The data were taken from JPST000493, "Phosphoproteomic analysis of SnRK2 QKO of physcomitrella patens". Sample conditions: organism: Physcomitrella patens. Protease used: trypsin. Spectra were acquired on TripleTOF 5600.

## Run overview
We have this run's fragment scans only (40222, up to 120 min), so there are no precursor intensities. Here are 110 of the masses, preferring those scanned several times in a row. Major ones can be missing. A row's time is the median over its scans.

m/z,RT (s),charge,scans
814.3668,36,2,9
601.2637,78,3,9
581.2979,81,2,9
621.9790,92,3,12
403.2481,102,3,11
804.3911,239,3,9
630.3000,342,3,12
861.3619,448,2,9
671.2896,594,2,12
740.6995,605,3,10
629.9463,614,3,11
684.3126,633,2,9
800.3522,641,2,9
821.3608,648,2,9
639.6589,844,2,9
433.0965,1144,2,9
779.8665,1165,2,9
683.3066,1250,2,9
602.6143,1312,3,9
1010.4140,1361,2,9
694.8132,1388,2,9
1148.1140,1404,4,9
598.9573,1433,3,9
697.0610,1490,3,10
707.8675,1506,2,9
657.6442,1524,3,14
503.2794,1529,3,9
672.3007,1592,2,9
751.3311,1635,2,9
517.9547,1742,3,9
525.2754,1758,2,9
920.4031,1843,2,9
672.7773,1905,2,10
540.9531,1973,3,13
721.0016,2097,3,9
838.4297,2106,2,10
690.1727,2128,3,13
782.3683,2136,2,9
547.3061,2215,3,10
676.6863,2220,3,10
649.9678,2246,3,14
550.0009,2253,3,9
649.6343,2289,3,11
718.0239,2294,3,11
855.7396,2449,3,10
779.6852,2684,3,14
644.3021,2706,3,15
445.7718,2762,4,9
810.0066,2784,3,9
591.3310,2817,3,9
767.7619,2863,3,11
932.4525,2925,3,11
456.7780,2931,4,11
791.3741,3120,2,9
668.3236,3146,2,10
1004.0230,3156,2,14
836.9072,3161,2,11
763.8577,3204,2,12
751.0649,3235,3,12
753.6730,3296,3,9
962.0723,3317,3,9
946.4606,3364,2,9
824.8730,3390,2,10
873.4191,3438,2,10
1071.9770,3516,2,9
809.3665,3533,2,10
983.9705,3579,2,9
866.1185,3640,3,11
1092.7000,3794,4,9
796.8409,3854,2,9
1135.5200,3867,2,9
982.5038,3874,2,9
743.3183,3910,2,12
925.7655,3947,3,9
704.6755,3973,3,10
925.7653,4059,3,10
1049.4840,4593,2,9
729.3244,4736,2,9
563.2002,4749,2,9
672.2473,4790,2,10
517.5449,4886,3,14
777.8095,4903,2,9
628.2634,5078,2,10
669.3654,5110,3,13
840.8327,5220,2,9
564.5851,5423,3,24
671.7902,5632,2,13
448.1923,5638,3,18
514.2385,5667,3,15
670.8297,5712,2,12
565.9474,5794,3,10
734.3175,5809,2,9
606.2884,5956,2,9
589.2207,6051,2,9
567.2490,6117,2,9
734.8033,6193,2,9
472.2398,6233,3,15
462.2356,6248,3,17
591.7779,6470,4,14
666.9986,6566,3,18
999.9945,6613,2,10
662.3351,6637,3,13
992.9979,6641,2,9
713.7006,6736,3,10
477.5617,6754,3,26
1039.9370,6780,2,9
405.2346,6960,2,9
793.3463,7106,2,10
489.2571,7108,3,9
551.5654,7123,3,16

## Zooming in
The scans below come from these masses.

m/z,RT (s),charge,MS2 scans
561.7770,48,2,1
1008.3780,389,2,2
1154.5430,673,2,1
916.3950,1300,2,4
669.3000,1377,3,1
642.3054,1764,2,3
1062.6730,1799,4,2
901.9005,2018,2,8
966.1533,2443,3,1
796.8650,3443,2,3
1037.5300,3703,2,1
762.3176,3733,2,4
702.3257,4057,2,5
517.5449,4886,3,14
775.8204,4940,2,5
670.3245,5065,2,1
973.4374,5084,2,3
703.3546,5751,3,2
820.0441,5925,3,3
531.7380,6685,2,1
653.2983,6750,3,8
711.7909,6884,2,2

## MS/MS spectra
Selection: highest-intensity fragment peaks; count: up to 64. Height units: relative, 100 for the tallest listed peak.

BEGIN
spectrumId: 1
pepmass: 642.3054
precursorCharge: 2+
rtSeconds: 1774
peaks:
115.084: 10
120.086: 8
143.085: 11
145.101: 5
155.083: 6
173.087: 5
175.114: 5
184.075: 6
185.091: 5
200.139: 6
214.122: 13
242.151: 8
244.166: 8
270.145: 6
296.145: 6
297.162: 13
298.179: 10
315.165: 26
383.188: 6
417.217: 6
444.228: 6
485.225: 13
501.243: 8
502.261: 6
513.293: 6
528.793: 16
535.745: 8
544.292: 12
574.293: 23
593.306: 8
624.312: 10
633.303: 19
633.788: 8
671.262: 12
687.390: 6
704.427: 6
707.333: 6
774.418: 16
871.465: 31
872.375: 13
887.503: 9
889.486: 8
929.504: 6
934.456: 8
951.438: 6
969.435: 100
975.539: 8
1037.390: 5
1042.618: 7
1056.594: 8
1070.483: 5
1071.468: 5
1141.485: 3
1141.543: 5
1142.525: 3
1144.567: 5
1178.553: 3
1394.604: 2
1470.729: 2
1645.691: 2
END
Possible identities: {"AAATPSLFGGS(+79.97)PK": "99%"}
Explained peaks: 244.166 y(2), 872.375 y(8), 969.435 y(9), 485.225 y(9)²⁺, 1070.483 y(10), 535.745 y(10)²⁺, 1141.543 y(11), 214.122 b(3), 315.165 b(4), 574.293 y(6)-H3PO4, 687.390 y(7)-H3PO4, 774.418 y(8)-H3PO4, 871.465 y(9)-H3PO4, 951.438 y(9)-H2O, 593.306 p-H3PO4²⁺, 633.303 p-H2O²⁺, 633.788 p-NH3²⁺, 185.091 internal PS, 270.145 internal ATP, 502.261 internal PSLFG

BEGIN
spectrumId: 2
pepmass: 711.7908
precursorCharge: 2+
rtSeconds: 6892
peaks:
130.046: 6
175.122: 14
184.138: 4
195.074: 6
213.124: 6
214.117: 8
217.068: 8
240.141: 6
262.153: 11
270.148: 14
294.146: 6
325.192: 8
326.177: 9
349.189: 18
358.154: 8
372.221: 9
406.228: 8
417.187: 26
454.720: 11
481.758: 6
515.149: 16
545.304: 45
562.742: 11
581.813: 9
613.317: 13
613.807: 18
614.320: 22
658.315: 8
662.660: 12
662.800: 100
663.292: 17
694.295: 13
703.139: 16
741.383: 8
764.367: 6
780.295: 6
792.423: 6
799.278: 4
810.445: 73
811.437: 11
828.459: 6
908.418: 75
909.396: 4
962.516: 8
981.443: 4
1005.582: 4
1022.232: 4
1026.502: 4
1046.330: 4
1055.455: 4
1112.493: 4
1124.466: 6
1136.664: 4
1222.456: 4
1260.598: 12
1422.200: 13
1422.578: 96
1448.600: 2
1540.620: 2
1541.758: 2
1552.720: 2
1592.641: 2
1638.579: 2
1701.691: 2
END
Possible identities: {"SIS(+79.97)M(+15.99)PVS(+79.97)PVSSR": "98%"}
Explained peaks: 175.122 y(1), 262.153 y(2), 349.189 y(3), 545.304 y(5), 908.418 y(8), 454.720 y(8)²⁺, 1055.455 y(9), 1222.456 y(10), 515.149 b(4), 614.320 y(6)-H3PO4, 694.295 y(6)-H2O, 810.445 y(8)-H3PO4, 1124.466 y(10)-H3PO4, 562.742 y(10)-H3PO4²⁺, 270.148 b(3)-H3PO4, 417.187 b(4)-H3PO4, 780.295 b(7)-H3PO4, 662.800 p-H3PO4²⁺, 1422.578 p

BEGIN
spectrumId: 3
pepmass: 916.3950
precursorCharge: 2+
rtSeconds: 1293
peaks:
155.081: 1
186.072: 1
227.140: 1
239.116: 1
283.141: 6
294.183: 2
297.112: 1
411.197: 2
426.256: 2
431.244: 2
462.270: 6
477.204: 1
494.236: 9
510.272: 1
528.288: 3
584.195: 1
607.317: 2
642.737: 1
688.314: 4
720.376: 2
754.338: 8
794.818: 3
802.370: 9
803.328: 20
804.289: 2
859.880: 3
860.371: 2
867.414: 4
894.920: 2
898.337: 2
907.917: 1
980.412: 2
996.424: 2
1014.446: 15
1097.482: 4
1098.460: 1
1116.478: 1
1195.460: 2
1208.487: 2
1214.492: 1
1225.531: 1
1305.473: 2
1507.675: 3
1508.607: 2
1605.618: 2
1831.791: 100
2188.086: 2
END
Possible identities: {"(+42.01)-ALPGQQT(+79.97)PDNC(+57.02)PHFK": "99%"}
Explained peaks: 294.183 y(2), 431.244 y(3), 528.288 y(4), 688.314 y(5), 802.370 y(6), 1014.446 y(8), 1195.460 y(9), 1508.607 y(12), 803.328 y(13)²⁺, 859.880 y(14)²⁺, 227.140 b(2), 996.424 y(8)-H2O, 1097.482 y(9)-H3PO4, 1225.531 y(10)-H3PO4, 1507.675 y(13)-H3PO4, 754.338 y(13)-H3PO4²⁺, 794.818 y(13)-NH3²⁺, 720.376 b(7)-H3PO4, 867.414 p-H3PO4²⁺, 1831.791 p, 283.141 internal PGQ, 411.197 internal PGQQ

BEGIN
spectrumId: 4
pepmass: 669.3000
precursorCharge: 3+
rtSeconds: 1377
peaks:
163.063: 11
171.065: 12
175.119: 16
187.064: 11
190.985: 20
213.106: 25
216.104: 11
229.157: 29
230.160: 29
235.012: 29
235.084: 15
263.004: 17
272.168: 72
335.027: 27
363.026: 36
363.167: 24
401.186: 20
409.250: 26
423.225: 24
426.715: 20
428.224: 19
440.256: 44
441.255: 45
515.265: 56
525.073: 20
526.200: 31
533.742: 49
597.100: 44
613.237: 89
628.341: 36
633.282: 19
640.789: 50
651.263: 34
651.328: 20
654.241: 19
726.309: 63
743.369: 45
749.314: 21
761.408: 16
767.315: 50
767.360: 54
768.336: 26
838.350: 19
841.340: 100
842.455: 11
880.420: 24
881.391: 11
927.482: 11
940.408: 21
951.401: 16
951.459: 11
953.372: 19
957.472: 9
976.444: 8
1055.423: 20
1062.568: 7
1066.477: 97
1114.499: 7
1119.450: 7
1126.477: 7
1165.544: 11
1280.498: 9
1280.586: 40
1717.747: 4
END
Possible identities: {"IGDHSQELADVDLSSS(+79.97)PR": "90%", "IGDHSQELADVDLSS(+79.97)SPR": "5%"}
Explained peaks, assuming the first: 175.119 y(1), 272.168 y(2), 526.200 y(4), 613.237 y(5), 726.309 y(6), 841.340 y(7), 940.408 y(8), 1055.423 y(9), 1126.477 y(10), 880.420 b(8), 951.459 b(9), 1066.477 b(10), 533.742 b(10)²⁺, 1165.544 b(11), 1280.586 b(12), 640.789 b(12)²⁺, 428.224 y(4)-H3PO4, 515.265 y(5)-H3PO4, 628.341 y(6)-H3PO4, 743.369 y(7)-H3PO4, 957.472 y(9)-H3PO4, 749.314 b(7)-H2O

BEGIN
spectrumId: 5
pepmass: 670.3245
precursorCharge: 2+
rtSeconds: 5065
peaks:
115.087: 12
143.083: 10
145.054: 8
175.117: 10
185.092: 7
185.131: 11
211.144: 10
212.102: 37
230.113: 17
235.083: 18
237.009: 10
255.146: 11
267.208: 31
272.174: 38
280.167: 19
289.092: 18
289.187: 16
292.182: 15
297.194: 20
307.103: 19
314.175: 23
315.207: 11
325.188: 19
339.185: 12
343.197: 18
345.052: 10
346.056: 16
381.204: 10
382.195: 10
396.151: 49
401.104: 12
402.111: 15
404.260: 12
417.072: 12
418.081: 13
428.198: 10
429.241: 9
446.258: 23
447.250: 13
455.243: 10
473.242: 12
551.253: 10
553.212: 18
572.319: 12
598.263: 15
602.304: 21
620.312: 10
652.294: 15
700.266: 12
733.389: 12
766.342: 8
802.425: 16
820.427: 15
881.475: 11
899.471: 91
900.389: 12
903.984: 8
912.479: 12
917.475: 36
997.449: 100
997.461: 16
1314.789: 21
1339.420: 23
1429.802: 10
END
Possible identities: {"AASLPSLFGGS(+79.97)PR": "95%"}
Explained peaks: 175.117 y(1), 272.174 y(2), 553.212 y(5), 900.389 y(8), 997.449 y(9), 143.083 b(2), 230.113 b(3), 343.197 b(4), 255.146 y(2)-NH3, 455.243 y(5)-H3PO4, 602.304 y(6)-H3PO4, 802.425 y(8)-H3PO4, 899.471 y(9)-H3PO4, 212.102 b(3)-H2O, 325.188 b(4)-H2O, 115.087 a(2)

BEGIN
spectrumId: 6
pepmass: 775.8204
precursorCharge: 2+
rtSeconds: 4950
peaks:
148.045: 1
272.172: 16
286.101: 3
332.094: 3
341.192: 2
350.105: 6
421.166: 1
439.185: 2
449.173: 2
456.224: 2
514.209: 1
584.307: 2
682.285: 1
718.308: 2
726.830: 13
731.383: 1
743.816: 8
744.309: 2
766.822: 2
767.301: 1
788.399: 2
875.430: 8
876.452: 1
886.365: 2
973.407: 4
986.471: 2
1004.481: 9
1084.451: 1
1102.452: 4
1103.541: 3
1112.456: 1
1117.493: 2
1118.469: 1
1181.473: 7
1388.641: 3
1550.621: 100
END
Possible identities: {"DSM(+15.99)VESGFKDS(+79.97)PR": "90%"}
Explained peaks: 272.172 y(2), 682.285 y(5), 886.365 y(7), 973.407 y(8), 1102.452 y(9), 718.308 y(12)²⁺, 350.105 b(3), 449.173 b(4), 1112.456 b(10), 341.192 y(3)-H3PO4, 421.166 y(3)-H2O, 456.224 y(4)-H3PO4, 584.307 y(5)-H3PO4, 731.383 y(6)-H3PO4, 788.399 y(7)-H3PO4, 875.430 y(8)-H3PO4, 1004.481 y(9)-H3PO4, 1084.451 y(9)-H2O, 1103.541 y(10)-H3PO4, 286.101 b(3)-CH4SO, 332.094 b(3)-H2O, 1181.473 b(11)-H3PO4, 726.830 p-H3PO4²⁺, 743.816 p-CH4SO²⁺, 766.822 p-H2O²⁺, 767.301 p-NH3²⁺, 1550.621 p

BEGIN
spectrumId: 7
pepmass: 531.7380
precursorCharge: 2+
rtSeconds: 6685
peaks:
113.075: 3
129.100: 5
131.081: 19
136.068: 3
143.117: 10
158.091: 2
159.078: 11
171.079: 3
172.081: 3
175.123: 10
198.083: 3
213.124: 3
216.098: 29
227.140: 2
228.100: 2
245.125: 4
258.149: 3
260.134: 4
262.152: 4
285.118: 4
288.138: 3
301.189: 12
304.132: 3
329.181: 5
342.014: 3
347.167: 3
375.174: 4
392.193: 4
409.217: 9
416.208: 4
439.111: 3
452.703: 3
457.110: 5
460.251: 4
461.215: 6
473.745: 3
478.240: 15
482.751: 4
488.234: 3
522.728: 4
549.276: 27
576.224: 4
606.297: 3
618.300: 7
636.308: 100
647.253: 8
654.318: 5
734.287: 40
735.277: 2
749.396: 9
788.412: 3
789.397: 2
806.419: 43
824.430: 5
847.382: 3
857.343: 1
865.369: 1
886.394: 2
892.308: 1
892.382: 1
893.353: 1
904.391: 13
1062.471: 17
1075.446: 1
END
Possible identities: {"SAGLSAS(+79.97)FSR": "90%"}
Explained peaks: 262.152 y(2), 409.217 y(3), 576.224 y(4), 647.253 y(5), 734.287 y(6), 847.382 y(7), 904.391 y(8), 452.703 y(8)²⁺, 159.078 b(2), 216.098 b(3), 329.181 b(4), 416.208 b(5), 158.091 y(1)-NH3, 245.125 y(2)-NH3, 392.193 y(3)-NH3, 478.240 y(4)-H3PO4, 549.276 y(5)-H3PO4, 636.308 y(6)-H3PO4, 749.396 y(7)-H3PO4, 806.419 y(8)-H3PO4, 886.394 y(8)-H2O, 131.081 a(2), 301.189 a(4), 482.751 p-H3PO4²⁺, 522.728 p-H2O²⁺

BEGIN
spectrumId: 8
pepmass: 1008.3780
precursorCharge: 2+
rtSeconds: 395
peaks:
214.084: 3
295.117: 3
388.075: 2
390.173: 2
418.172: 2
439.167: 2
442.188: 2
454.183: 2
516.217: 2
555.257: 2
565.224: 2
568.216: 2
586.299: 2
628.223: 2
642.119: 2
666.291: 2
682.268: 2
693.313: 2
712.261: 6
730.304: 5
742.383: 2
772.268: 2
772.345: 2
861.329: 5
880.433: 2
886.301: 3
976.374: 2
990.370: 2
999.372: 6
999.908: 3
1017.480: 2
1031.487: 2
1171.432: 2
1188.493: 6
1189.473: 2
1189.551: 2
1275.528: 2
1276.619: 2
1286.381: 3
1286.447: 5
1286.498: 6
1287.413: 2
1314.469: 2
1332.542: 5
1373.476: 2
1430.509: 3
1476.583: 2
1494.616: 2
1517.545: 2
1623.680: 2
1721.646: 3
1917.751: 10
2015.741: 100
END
Possible identities: {"FM(+15.99)FGSGSPSSEDSGNNS(+79.97)GR": "55%", "FM(+15.99)FGSGSPSSEDS(+79.97)GNNSGR": "35%", "something unlisted": "10%"}
Explained peaks, assuming the first: 886.301 y(8), 1286.447 y(12), 1373.476 y(13), 1430.509 y(14), 1517.545 y(15), 1721.646 y(17), 861.329 y(17)²⁺, 442.188 b(3), 1188.493 y(12)-H3PO4, 1275.528 y(13)-H3PO4, 1332.542 y(14)-H3PO4, 1476.583 y(16)-H3PO4, 1623.680 y(17)-H3PO4, 568.216 b(5)-H2O, 1314.469 b(13)-H2O, 976.374 p-CH4SO²⁺, 999.372 p-H2O²⁺, 2015.741 p

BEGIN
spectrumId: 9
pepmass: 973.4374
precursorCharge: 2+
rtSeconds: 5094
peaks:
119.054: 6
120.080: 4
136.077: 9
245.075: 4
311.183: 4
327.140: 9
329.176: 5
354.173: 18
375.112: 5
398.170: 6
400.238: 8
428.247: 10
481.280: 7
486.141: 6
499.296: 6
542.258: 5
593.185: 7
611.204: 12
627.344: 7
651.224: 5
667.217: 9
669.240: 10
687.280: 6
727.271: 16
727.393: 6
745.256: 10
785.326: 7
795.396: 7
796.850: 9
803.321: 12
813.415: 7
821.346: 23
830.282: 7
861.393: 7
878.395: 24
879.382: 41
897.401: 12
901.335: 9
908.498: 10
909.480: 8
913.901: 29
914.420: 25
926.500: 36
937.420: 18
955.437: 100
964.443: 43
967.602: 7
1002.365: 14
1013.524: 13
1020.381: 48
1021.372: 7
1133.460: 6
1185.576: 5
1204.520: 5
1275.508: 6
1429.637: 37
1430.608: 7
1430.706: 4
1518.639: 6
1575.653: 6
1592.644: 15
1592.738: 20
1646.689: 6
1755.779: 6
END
Possible identities: {"SIVGAAQDAISGDDEYYAT": "99%"}
Explained peaks: 354.173 y(3), 1020.381 y(9), 1133.460 y(10), 1204.520 y(11), 1518.639 y(14), 1646.689 y(16), 428.247 b(5), 499.296 b(6), 627.344 b(7), 813.415 b(9), 926.500 b(10), 1013.524 b(11), 1185.576 b(13), 1429.637 b(15), 1592.738 b(16), 1755.779 b(17), 1002.365 y(9)-H2O, 481.280 b(6)-H2O, 795.396 b(9)-H2O, 908.498 b(10)-H2O, 909.480 b(10)-NH3, 1575.653 b(16)-NH3, 964.443 p-H2O²⁺, 398.170 internal YYA, 136.077 immonium Y

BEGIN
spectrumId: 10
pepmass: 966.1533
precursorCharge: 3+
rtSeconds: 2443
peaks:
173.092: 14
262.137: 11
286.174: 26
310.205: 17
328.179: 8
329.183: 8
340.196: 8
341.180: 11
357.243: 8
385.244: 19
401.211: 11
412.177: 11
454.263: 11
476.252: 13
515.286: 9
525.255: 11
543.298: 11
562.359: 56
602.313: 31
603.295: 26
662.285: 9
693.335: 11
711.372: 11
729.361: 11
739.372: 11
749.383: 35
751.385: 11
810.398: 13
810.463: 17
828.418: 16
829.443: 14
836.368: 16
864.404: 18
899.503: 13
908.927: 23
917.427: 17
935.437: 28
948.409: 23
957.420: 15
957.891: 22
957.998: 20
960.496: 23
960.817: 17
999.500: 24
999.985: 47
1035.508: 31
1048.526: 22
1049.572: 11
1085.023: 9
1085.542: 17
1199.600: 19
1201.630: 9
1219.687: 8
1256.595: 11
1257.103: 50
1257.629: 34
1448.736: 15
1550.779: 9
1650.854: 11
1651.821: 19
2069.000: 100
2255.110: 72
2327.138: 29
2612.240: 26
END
Possible identities: {"TALVDAASVASLM(+15.99)TTTEAVIADFPKDDK": "99%"}
Explained peaks: 262.137 y(2), 602.313 y(5), 749.383 y(6), 864.404 y(7), 935.437 y(8), 1048.526 y(9), 1650.854 y(15), 999.500 y(18)²⁺, 2069.000 y(19), 2255.110 y(21), 1256.595 y(24)²⁺, 173.092 b(2), 286.174 b(3), 385.244 b(4), 1448.736 b(15), 917.427 y(8)-H2O, 1201.630 y(11)-NH3, 711.372 b(8)-H2O, 960.496 p-NH3³⁺, 329.183 internal AASV, 341.180 internal PKD

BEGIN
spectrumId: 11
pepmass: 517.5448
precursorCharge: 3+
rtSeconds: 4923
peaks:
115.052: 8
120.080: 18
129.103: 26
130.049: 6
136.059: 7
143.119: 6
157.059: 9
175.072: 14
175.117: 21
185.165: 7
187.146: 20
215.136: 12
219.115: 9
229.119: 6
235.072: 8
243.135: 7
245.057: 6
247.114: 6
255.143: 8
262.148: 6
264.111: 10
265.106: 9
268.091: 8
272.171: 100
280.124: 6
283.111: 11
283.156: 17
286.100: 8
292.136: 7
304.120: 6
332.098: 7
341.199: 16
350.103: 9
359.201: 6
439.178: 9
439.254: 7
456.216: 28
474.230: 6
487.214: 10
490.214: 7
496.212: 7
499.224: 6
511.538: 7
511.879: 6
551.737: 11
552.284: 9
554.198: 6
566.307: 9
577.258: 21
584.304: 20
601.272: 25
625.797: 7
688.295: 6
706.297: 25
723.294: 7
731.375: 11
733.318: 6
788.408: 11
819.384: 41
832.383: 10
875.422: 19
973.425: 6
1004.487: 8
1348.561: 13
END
Same neutral mass as scan 6, in a different charge state and at about the same time. Recurring here: scan 6's b(3), y(2) and y(8).
Possible identities: {"DSM(+15.99)VESGFKDS(+79.97)PR": "99%"}
Explained peaks: 175.117 y(1), 272.171 y(2), 439.178 y(3), 554.198 y(4), 973.425 y(8), 487.214 y(8)²⁺, 551.737 y(9)²⁺, 601.272 y(10)²⁺, 1348.561 y(11), 350.103 b(3), 499.224 b(9)²⁺, 255.143 y(2)-NH3, 341.199 y(3)-H3PO4, 456.216 y(4)-H3PO4, 584.304 y(5)-H3PO4, 731.375 y(6)-H3PO4, 788.408 y(7)-H3PO4, 875.422 y(8)-H3PO4, 1004.487 y(9)-H3PO4, 552.284 y(10)-H3PO4²⁺, 625.797 y(11)-H3PO4²⁺, 332.098 b(3)-H2O, 490.214 b(9)-H2O²⁺, 175.072 a(2), 496.212 p-CH4SO³⁺, 511.538 p-H2O³⁺, 511.879 p-NH3³⁺, 229.119 internal VE, 247.114 internal M(+15.99)V, 120.080 immonium F

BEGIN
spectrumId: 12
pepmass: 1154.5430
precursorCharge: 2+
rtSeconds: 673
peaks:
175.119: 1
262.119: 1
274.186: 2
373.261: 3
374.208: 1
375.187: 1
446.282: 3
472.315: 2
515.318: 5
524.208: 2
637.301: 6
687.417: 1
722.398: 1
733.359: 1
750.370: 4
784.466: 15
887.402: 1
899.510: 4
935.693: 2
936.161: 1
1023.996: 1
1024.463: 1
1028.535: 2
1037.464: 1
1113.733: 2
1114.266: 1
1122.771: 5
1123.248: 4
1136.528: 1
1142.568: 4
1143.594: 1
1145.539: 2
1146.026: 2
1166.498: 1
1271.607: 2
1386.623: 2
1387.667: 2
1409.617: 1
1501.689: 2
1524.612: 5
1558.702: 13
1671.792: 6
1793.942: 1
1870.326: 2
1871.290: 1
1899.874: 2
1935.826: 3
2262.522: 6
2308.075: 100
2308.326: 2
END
Possible identities: {"NFFDLLGDDENEDPSQVVVR": "99%"}
Explained peaks: 175.119 y(1), 274.186 y(2), 373.261 y(3), 687.417 y(6), 784.466 y(7), 899.510 y(8), 1028.535 y(9), 1142.568 y(10), 1271.607 y(11), 1386.623 y(12), 1501.689 y(13), 1558.702 y(14), 1671.792 y(15), 1899.874 y(17), 1023.996 y(18)²⁺, 262.119 b(2), 524.208 b(4), 637.301 b(5), 750.370 b(6), 1037.464 b(9), 1166.498 b(10), 1524.612 b(13), 1935.826 b(17), 733.359 b(6)-NH3, 1145.539 p-H2O²⁺, 1146.026 p-NH3²⁺, 2308.075 p

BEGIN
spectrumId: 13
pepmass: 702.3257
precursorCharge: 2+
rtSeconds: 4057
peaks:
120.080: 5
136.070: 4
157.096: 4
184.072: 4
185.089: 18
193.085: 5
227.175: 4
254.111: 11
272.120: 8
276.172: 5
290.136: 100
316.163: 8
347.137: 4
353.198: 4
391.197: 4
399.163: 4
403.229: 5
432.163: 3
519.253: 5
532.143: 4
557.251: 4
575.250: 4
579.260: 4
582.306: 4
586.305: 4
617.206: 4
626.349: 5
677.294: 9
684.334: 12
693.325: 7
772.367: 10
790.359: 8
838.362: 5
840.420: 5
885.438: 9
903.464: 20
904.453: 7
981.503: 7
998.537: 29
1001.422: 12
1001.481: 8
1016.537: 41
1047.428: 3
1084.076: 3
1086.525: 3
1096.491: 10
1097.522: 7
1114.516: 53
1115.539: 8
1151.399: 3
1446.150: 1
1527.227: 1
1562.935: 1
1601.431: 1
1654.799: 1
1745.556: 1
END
Possible identities: {"LLGSVS(+79.97)SNYLPSS": "55%", "LLGS(+79.97)VSSNYLPSS": "30%", "LLGSVSS(+79.97)NYLPSS": "15%"}
Explained peaks, assuming the first: 193.085 y(2), 290.136 y(3), 227.175 b(2), 838.362 b(8), 1001.422 b(9), 1114.516 b(10), 272.120 y(3)-H2O, 626.349 b(7)-H3PO4, 903.464 b(9)-H3PO4, 1016.537 b(10)-H3PO4, 1096.491 b(10)-H2O, 1086.525 a(10), 693.325 p-H2O²⁺, 391.197 internal NYL, 532.143 internal S(+79.97)SNY

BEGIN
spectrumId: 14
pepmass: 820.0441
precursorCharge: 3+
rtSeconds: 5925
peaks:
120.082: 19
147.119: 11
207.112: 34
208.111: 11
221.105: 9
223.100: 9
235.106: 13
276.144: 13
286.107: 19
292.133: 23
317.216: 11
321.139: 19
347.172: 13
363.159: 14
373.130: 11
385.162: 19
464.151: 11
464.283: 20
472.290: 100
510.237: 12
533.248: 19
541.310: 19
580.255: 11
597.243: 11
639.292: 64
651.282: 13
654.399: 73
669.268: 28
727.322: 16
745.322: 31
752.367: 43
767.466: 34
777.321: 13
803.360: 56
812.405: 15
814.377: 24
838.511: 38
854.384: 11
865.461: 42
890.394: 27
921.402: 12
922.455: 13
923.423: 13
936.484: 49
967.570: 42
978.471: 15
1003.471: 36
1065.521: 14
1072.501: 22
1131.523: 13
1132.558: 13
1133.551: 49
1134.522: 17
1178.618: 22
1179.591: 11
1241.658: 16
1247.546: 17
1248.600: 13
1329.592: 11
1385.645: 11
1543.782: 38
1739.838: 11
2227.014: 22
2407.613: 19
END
Possible identities: no peptide assigned

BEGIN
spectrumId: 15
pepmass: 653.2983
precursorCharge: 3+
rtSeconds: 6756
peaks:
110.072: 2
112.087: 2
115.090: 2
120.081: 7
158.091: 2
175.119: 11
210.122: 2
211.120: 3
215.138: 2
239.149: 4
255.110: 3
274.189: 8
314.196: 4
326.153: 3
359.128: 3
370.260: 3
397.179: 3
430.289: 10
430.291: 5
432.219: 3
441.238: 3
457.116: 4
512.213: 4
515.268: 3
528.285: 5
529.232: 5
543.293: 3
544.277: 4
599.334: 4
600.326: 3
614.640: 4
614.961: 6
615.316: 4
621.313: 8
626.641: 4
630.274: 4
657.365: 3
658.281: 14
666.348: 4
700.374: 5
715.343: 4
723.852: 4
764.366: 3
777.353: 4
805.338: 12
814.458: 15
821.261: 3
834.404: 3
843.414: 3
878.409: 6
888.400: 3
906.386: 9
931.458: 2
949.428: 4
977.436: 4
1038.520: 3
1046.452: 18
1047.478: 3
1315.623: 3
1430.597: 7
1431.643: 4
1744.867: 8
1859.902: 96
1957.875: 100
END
Possible identities: {"DAARDEFTAS(+79.97)PTADVRR": "99%"}
Explained peaks: 175.119 y(1), 430.289 y(3), 814.458 y(7), 529.232 b(5), 658.281 b(6), 805.338 b(7), 906.386 b(8), 977.436 b(9), 158.091 y(1)-NH3, 314.196 y(2)-NH3, 528.285 y(4)-NH3, 599.334 y(5)-NH3, 700.374 y(6)-NH3, 666.348 y(12)-H3PO4²⁺, 723.852 y(13)-H3PO4²⁺, 1744.867 y(16)-H3PO4, 397.179 b(4)-NH3, 512.213 b(5)-NH3, 888.400 b(8)-H2O, 1046.452 b(10)-H3PO4, 1430.597 b(14)-H3PO4, 843.414 b(16)-H3PO4²⁺, 777.353 a(7), 1957.875 p, 112.087 immonium R-NH3, 120.081 immonium F

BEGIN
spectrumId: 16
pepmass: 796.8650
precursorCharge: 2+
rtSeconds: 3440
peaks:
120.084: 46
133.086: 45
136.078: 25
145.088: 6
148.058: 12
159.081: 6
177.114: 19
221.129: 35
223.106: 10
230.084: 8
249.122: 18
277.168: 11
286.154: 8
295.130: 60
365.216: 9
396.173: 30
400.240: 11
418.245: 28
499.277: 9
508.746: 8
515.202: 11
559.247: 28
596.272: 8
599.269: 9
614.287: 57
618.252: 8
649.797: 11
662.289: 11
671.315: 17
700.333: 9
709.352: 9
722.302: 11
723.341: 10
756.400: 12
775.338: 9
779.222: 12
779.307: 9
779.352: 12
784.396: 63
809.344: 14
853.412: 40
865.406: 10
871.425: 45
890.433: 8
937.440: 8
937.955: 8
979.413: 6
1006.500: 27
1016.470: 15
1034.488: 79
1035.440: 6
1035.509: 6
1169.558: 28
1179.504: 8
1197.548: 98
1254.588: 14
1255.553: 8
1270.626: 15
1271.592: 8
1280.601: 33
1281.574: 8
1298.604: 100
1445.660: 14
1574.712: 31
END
Possible identities: {"ERVNDGISYYTFE": "99%"}
Explained peaks: 148.058 y(1), 295.130 y(2), 396.173 y(3), 559.247 y(4), 722.302 y(5), 809.344 y(6), 286.154 b(2), 614.287 b(5), 671.315 b(6), 784.396 b(7), 871.425 b(8), 1034.488 b(9), 1197.548 b(10), 599.269 b(10)²⁺, 1298.604 b(11), 649.797 b(11)²⁺, 1445.660 b(12), 723.341 b(12)²⁺, 596.272 b(5)-H2O, 853.412 b(8)-H2O, 1016.470 b(9)-H2O, 508.746 b(9)-H2O²⁺, 1280.601 b(11)-H2O, 1281.574 b(11)-NH3, 756.400 a(7), 1006.500 a(9), 1169.558 a(10), 221.129 internal TF-CO, 249.122 internal TF, 136.078 immonium Y

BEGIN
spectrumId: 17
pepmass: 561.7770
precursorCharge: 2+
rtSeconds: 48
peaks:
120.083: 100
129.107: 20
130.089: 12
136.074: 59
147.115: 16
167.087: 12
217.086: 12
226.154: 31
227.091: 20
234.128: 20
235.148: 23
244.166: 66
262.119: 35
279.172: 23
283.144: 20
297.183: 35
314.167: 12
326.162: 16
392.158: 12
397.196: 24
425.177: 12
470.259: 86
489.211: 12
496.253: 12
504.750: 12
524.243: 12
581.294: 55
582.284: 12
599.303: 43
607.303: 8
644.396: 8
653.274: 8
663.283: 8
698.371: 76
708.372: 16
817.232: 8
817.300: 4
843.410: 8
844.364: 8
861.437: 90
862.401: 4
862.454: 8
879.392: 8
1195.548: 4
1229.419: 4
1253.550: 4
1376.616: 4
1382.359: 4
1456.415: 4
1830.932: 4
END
Possible identities: {"GGFYVEPEPK": "99%"}
Explained peaks: 147.115 y(1), 244.166 y(2), 470.259 y(4), 599.303 y(5), 698.371 y(6), 861.437 y(7), 504.750 y(8)²⁺, 262.119 b(3), 425.177 b(4), 524.243 b(5), 879.392 b(8), 130.089 y(1)-NH3, 226.154 y(2)-H2O, 581.294 y(5)-H2O, 582.284 y(5)-NH3, 843.410 y(7)-H2O, 234.128 a(3), 496.253 a(5), 120.083 immonium F, 136.074 immonium Y

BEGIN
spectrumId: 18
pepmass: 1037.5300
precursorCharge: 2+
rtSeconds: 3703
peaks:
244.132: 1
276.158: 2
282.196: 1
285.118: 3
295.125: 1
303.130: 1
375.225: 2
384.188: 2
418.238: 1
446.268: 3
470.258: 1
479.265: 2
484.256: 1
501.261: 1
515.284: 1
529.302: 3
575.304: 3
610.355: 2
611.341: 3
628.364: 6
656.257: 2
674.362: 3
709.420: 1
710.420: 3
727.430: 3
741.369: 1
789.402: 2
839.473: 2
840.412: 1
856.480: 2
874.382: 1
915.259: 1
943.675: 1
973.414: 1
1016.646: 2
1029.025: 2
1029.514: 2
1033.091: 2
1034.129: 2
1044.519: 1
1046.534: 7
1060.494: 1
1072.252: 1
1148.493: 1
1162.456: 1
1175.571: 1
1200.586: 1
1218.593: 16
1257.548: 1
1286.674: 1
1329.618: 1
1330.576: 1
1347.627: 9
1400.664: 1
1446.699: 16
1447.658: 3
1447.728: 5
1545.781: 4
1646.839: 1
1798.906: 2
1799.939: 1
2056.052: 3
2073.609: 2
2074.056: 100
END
Possible identities: {"LLSNTVVEGDGSLDVEAVEK": "99%"}
Explained peaks: 276.158 y(2), 375.225 y(3), 446.268 y(4), 575.304 y(5), 674.362 y(6), 789.402 y(7), 1046.534 y(10), 1218.593 y(12), 1347.627 y(13), 1446.699 y(14), 1545.781 y(15), 1646.839 y(16), 529.302 b(5), 628.364 b(6), 727.430 b(7), 856.480 b(8), 1400.664 b(14), 1798.906 b(18), 1029.514 y(10)-NH3, 1200.586 y(12)-H2O, 1329.618 y(13)-H2O, 1330.576 y(13)-NH3, 610.355 b(6)-H2O, 611.341 b(6)-NH3, 709.420 b(7)-H2O, 710.420 b(7)-NH3, 1029.025 p-NH3²⁺, 2074.056 p, 285.118 internal SNT-H2O, 303.130 internal SNT

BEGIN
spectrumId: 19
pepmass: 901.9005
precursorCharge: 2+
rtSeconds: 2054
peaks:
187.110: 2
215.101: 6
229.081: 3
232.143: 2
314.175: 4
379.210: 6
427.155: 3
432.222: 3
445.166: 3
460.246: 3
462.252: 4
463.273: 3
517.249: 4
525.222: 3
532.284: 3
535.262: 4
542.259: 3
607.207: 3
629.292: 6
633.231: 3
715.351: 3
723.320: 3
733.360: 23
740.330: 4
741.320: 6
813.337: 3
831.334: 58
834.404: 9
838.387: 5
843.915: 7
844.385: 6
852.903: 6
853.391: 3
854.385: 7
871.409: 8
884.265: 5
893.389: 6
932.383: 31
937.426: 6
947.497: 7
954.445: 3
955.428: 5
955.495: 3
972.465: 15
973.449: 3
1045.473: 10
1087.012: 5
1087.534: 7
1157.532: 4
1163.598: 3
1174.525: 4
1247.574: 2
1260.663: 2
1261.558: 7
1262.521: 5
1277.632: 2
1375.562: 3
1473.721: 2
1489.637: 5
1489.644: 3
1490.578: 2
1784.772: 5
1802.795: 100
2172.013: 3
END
Possible identities: {"DVVNNSELTPTSS(+79.97)FGR": "50%", "DVVNNSELTPTS(+79.97)SFGR": "40%", "DVVNNSELTPT(+79.97)SSFGR": "5%"}
Explained peaks, assuming the first: 232.143 y(2), 379.210 y(3), 633.231 y(5), 831.334 y(7), 932.383 y(8), 1045.473 y(9), 1174.525 y(10), 1261.558 y(11), 1375.562 y(12), 1489.637 y(13), 844.385 y(15)²⁺, 215.101 b(2), 314.175 b(3), 542.259 b(5), 629.292 b(6), 871.409 b(8), 972.465 b(9), 535.262 y(5)-H3PO4, 733.360 y(7)-H3PO4, 813.337 y(7)-H2O, 834.404 y(8)-H3PO4, 947.497 y(9)-H3PO4, 1277.632 y(12)-H3PO4, 525.222 b(5)-NH3, 740.330 b(7)-H2O, 853.391 b(8)-H2O, 854.385 b(8)-NH3, 954.445 b(9)-H2O, 955.428 b(9)-NH3, 187.110 a(2), 852.903 p-H3PO4²⁺, 893.389 p-NH3²⁺, 1802.795 p, 445.166 internal NNSE

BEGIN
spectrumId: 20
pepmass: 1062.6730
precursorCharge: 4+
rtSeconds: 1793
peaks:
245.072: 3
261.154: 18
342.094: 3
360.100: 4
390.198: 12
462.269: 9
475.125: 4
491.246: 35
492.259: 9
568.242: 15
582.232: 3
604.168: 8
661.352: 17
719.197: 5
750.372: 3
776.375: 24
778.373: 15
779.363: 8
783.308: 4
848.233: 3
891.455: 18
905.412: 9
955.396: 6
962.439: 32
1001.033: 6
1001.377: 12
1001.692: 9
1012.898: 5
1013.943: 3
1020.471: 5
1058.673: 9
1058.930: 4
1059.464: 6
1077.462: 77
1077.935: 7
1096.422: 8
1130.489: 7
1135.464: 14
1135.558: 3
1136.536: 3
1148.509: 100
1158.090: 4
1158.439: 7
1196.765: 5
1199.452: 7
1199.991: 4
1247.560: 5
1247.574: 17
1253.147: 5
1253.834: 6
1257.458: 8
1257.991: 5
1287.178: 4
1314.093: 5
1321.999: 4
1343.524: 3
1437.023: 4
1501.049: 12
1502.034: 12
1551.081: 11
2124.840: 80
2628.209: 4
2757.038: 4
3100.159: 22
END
Possible identities: {"LHSDDPIIEDGKDDDDEDEDEDEDDEVADGEDGLTEGGK": "90%"}
Explained peaks: 261.154 y(3), 390.198 y(4), 491.246 y(5), 661.352 y(7), 776.375 y(8), 905.412 y(9), 962.439 y(10), 1077.462 y(11), 1148.509 y(12), 1247.574 y(13), 568.242 b(5), 778.373 b(7), 891.455 b(8), 955.396 b(17)²⁺, 1012.898 b(18)²⁺, 1199.452 b(21)²⁺, 2757.038 b(24), 1501.049 b(26)²⁺, 1001.033 b(26)³⁺, 3100.159 b(27), 1158.090 b(31)³⁺, 1253.147 b(34)³⁺, 1059.464 y(11)-H2O, 1130.489 y(12)-H2O, 750.372 a(7), 342.094 internal DDE-H2O, 360.100 internal DDE

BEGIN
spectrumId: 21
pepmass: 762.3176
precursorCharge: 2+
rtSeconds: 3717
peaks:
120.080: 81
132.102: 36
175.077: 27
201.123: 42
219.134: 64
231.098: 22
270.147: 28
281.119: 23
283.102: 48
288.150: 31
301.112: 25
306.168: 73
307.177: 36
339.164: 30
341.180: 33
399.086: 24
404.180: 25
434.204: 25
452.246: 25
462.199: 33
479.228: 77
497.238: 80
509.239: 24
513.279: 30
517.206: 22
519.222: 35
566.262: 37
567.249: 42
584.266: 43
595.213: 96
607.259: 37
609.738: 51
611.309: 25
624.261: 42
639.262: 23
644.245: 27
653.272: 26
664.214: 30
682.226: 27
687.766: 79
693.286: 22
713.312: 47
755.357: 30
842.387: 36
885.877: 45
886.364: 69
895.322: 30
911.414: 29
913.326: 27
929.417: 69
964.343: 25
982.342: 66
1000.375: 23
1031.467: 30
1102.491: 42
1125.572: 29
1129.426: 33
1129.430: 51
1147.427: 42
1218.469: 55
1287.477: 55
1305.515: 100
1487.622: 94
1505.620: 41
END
Possible identities: {"SGSS(+79.97)PVSSGSSFASSL": "80%", "SGS(+79.97)SPVSSGSSFASSL": "10%", "S(+79.97)GSSPVSSGSSFASSL": "10%"}
Explained peaks, assuming the first: 132.102 y(1), 219.134 y(2), 306.168 y(3), 611.309 y(6), 755.357 y(8), 842.387 y(9), 929.417 y(10), 399.086 b(4), 595.213 b(6), 913.326 b(10), 1000.375 b(11), 1147.427 b(12), 1218.469 b(13), 1305.515 b(14), 201.123 y(2)-H2O, 911.414 y(10)-H2O, 301.112 b(4)-H3PO4, 497.238 b(6)-H3PO4, 584.266 b(7)-H3PO4, 895.322 b(10)-H2O, 982.342 b(11)-H2O, 1129.426 b(12)-H2O, 1287.477 b(14)-H2O, 120.080 immonium F

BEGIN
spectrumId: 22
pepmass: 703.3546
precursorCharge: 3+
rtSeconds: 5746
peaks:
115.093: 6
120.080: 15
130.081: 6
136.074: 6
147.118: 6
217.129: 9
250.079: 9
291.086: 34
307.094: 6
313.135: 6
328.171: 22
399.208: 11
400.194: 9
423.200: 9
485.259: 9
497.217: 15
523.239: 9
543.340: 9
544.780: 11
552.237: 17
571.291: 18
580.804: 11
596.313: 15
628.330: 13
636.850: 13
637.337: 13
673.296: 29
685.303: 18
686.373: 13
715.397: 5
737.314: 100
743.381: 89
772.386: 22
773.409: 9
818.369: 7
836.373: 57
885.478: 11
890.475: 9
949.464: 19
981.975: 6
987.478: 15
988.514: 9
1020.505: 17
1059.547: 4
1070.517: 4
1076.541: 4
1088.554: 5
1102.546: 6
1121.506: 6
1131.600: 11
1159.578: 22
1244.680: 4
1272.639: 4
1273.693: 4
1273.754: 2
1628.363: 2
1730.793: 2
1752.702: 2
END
Possible identities: {"GDARPVFPFTAIVGQEEM(+15.99)K": "90%"}
Explained peaks: 552.237 y(4), 737.314 y(6), 836.373 y(7), 949.464 y(8), 1020.505 y(9), 400.194 b(4), 596.313 b(6), 743.381 b(7), 1088.554 b(10), 544.780 b(10)²⁺, 1159.578 b(11), 636.850 b(12)²⁺, 686.373 b(13)²⁺, 772.386 y(7)-CH4SO, 818.369 y(7)-H2O, 571.291 b(11)-H2O²⁺, 628.330 b(12)-NH3²⁺, 1131.600 a(11), 120.080 immonium F

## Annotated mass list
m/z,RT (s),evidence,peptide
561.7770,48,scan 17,GGFYVEPEPK
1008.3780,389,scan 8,FM(+15.99)FGSGSPSSEDSGNNS(+79.97)GR (site uncertain)
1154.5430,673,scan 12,NFFDLLGDDENEDPSQVVVR
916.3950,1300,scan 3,(+42.01)-ALPGQQT(+79.97)PDNC(+57.02)PHFK
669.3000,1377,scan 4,IGDHSQELADVDLSSS(+79.97)PR (site uncertain)
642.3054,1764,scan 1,AAATPSLFGGS(+79.97)PK
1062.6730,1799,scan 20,LHSDDPIIEDGKDDDDEDEDEDEDDEVADGEDGLTEGGK
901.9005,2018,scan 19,DVVNNSELTPTSS(+79.97)FGR (site uncertain)
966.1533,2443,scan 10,TALVDAASVASLM(+15.99)TTTEAVIADFPKDDK
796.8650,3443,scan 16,ERVNDGISYYTFE
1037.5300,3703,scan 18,LLSNTVVEGDGSLDVEAVEK
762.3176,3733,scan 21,SGSS(+79.97)PVSSGSSFASSL (site uncertain)
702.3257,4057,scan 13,LLGSVS(+79.97)SNYLPSS (site uncertain)
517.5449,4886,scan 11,DSM(+15.99)VESGFKDS(+79.97)PR
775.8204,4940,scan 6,DSM(+15.99)VESGFKDS(+79.97)PR
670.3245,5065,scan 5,AASLPSLFGGS(+79.97)PR
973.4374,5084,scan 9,SIVGAAQDAISGDDEYYAT
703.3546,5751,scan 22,GDARPVFPFTAIVGQEEM(+15.99)K
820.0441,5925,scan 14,unknown
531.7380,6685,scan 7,SAGLSAS(+79.97)FSR
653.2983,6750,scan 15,DAARDEFTAS(+79.97)PTADVRR
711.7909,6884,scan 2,SIS(+79.97)M(+15.99)PVS(+79.97)PVSSR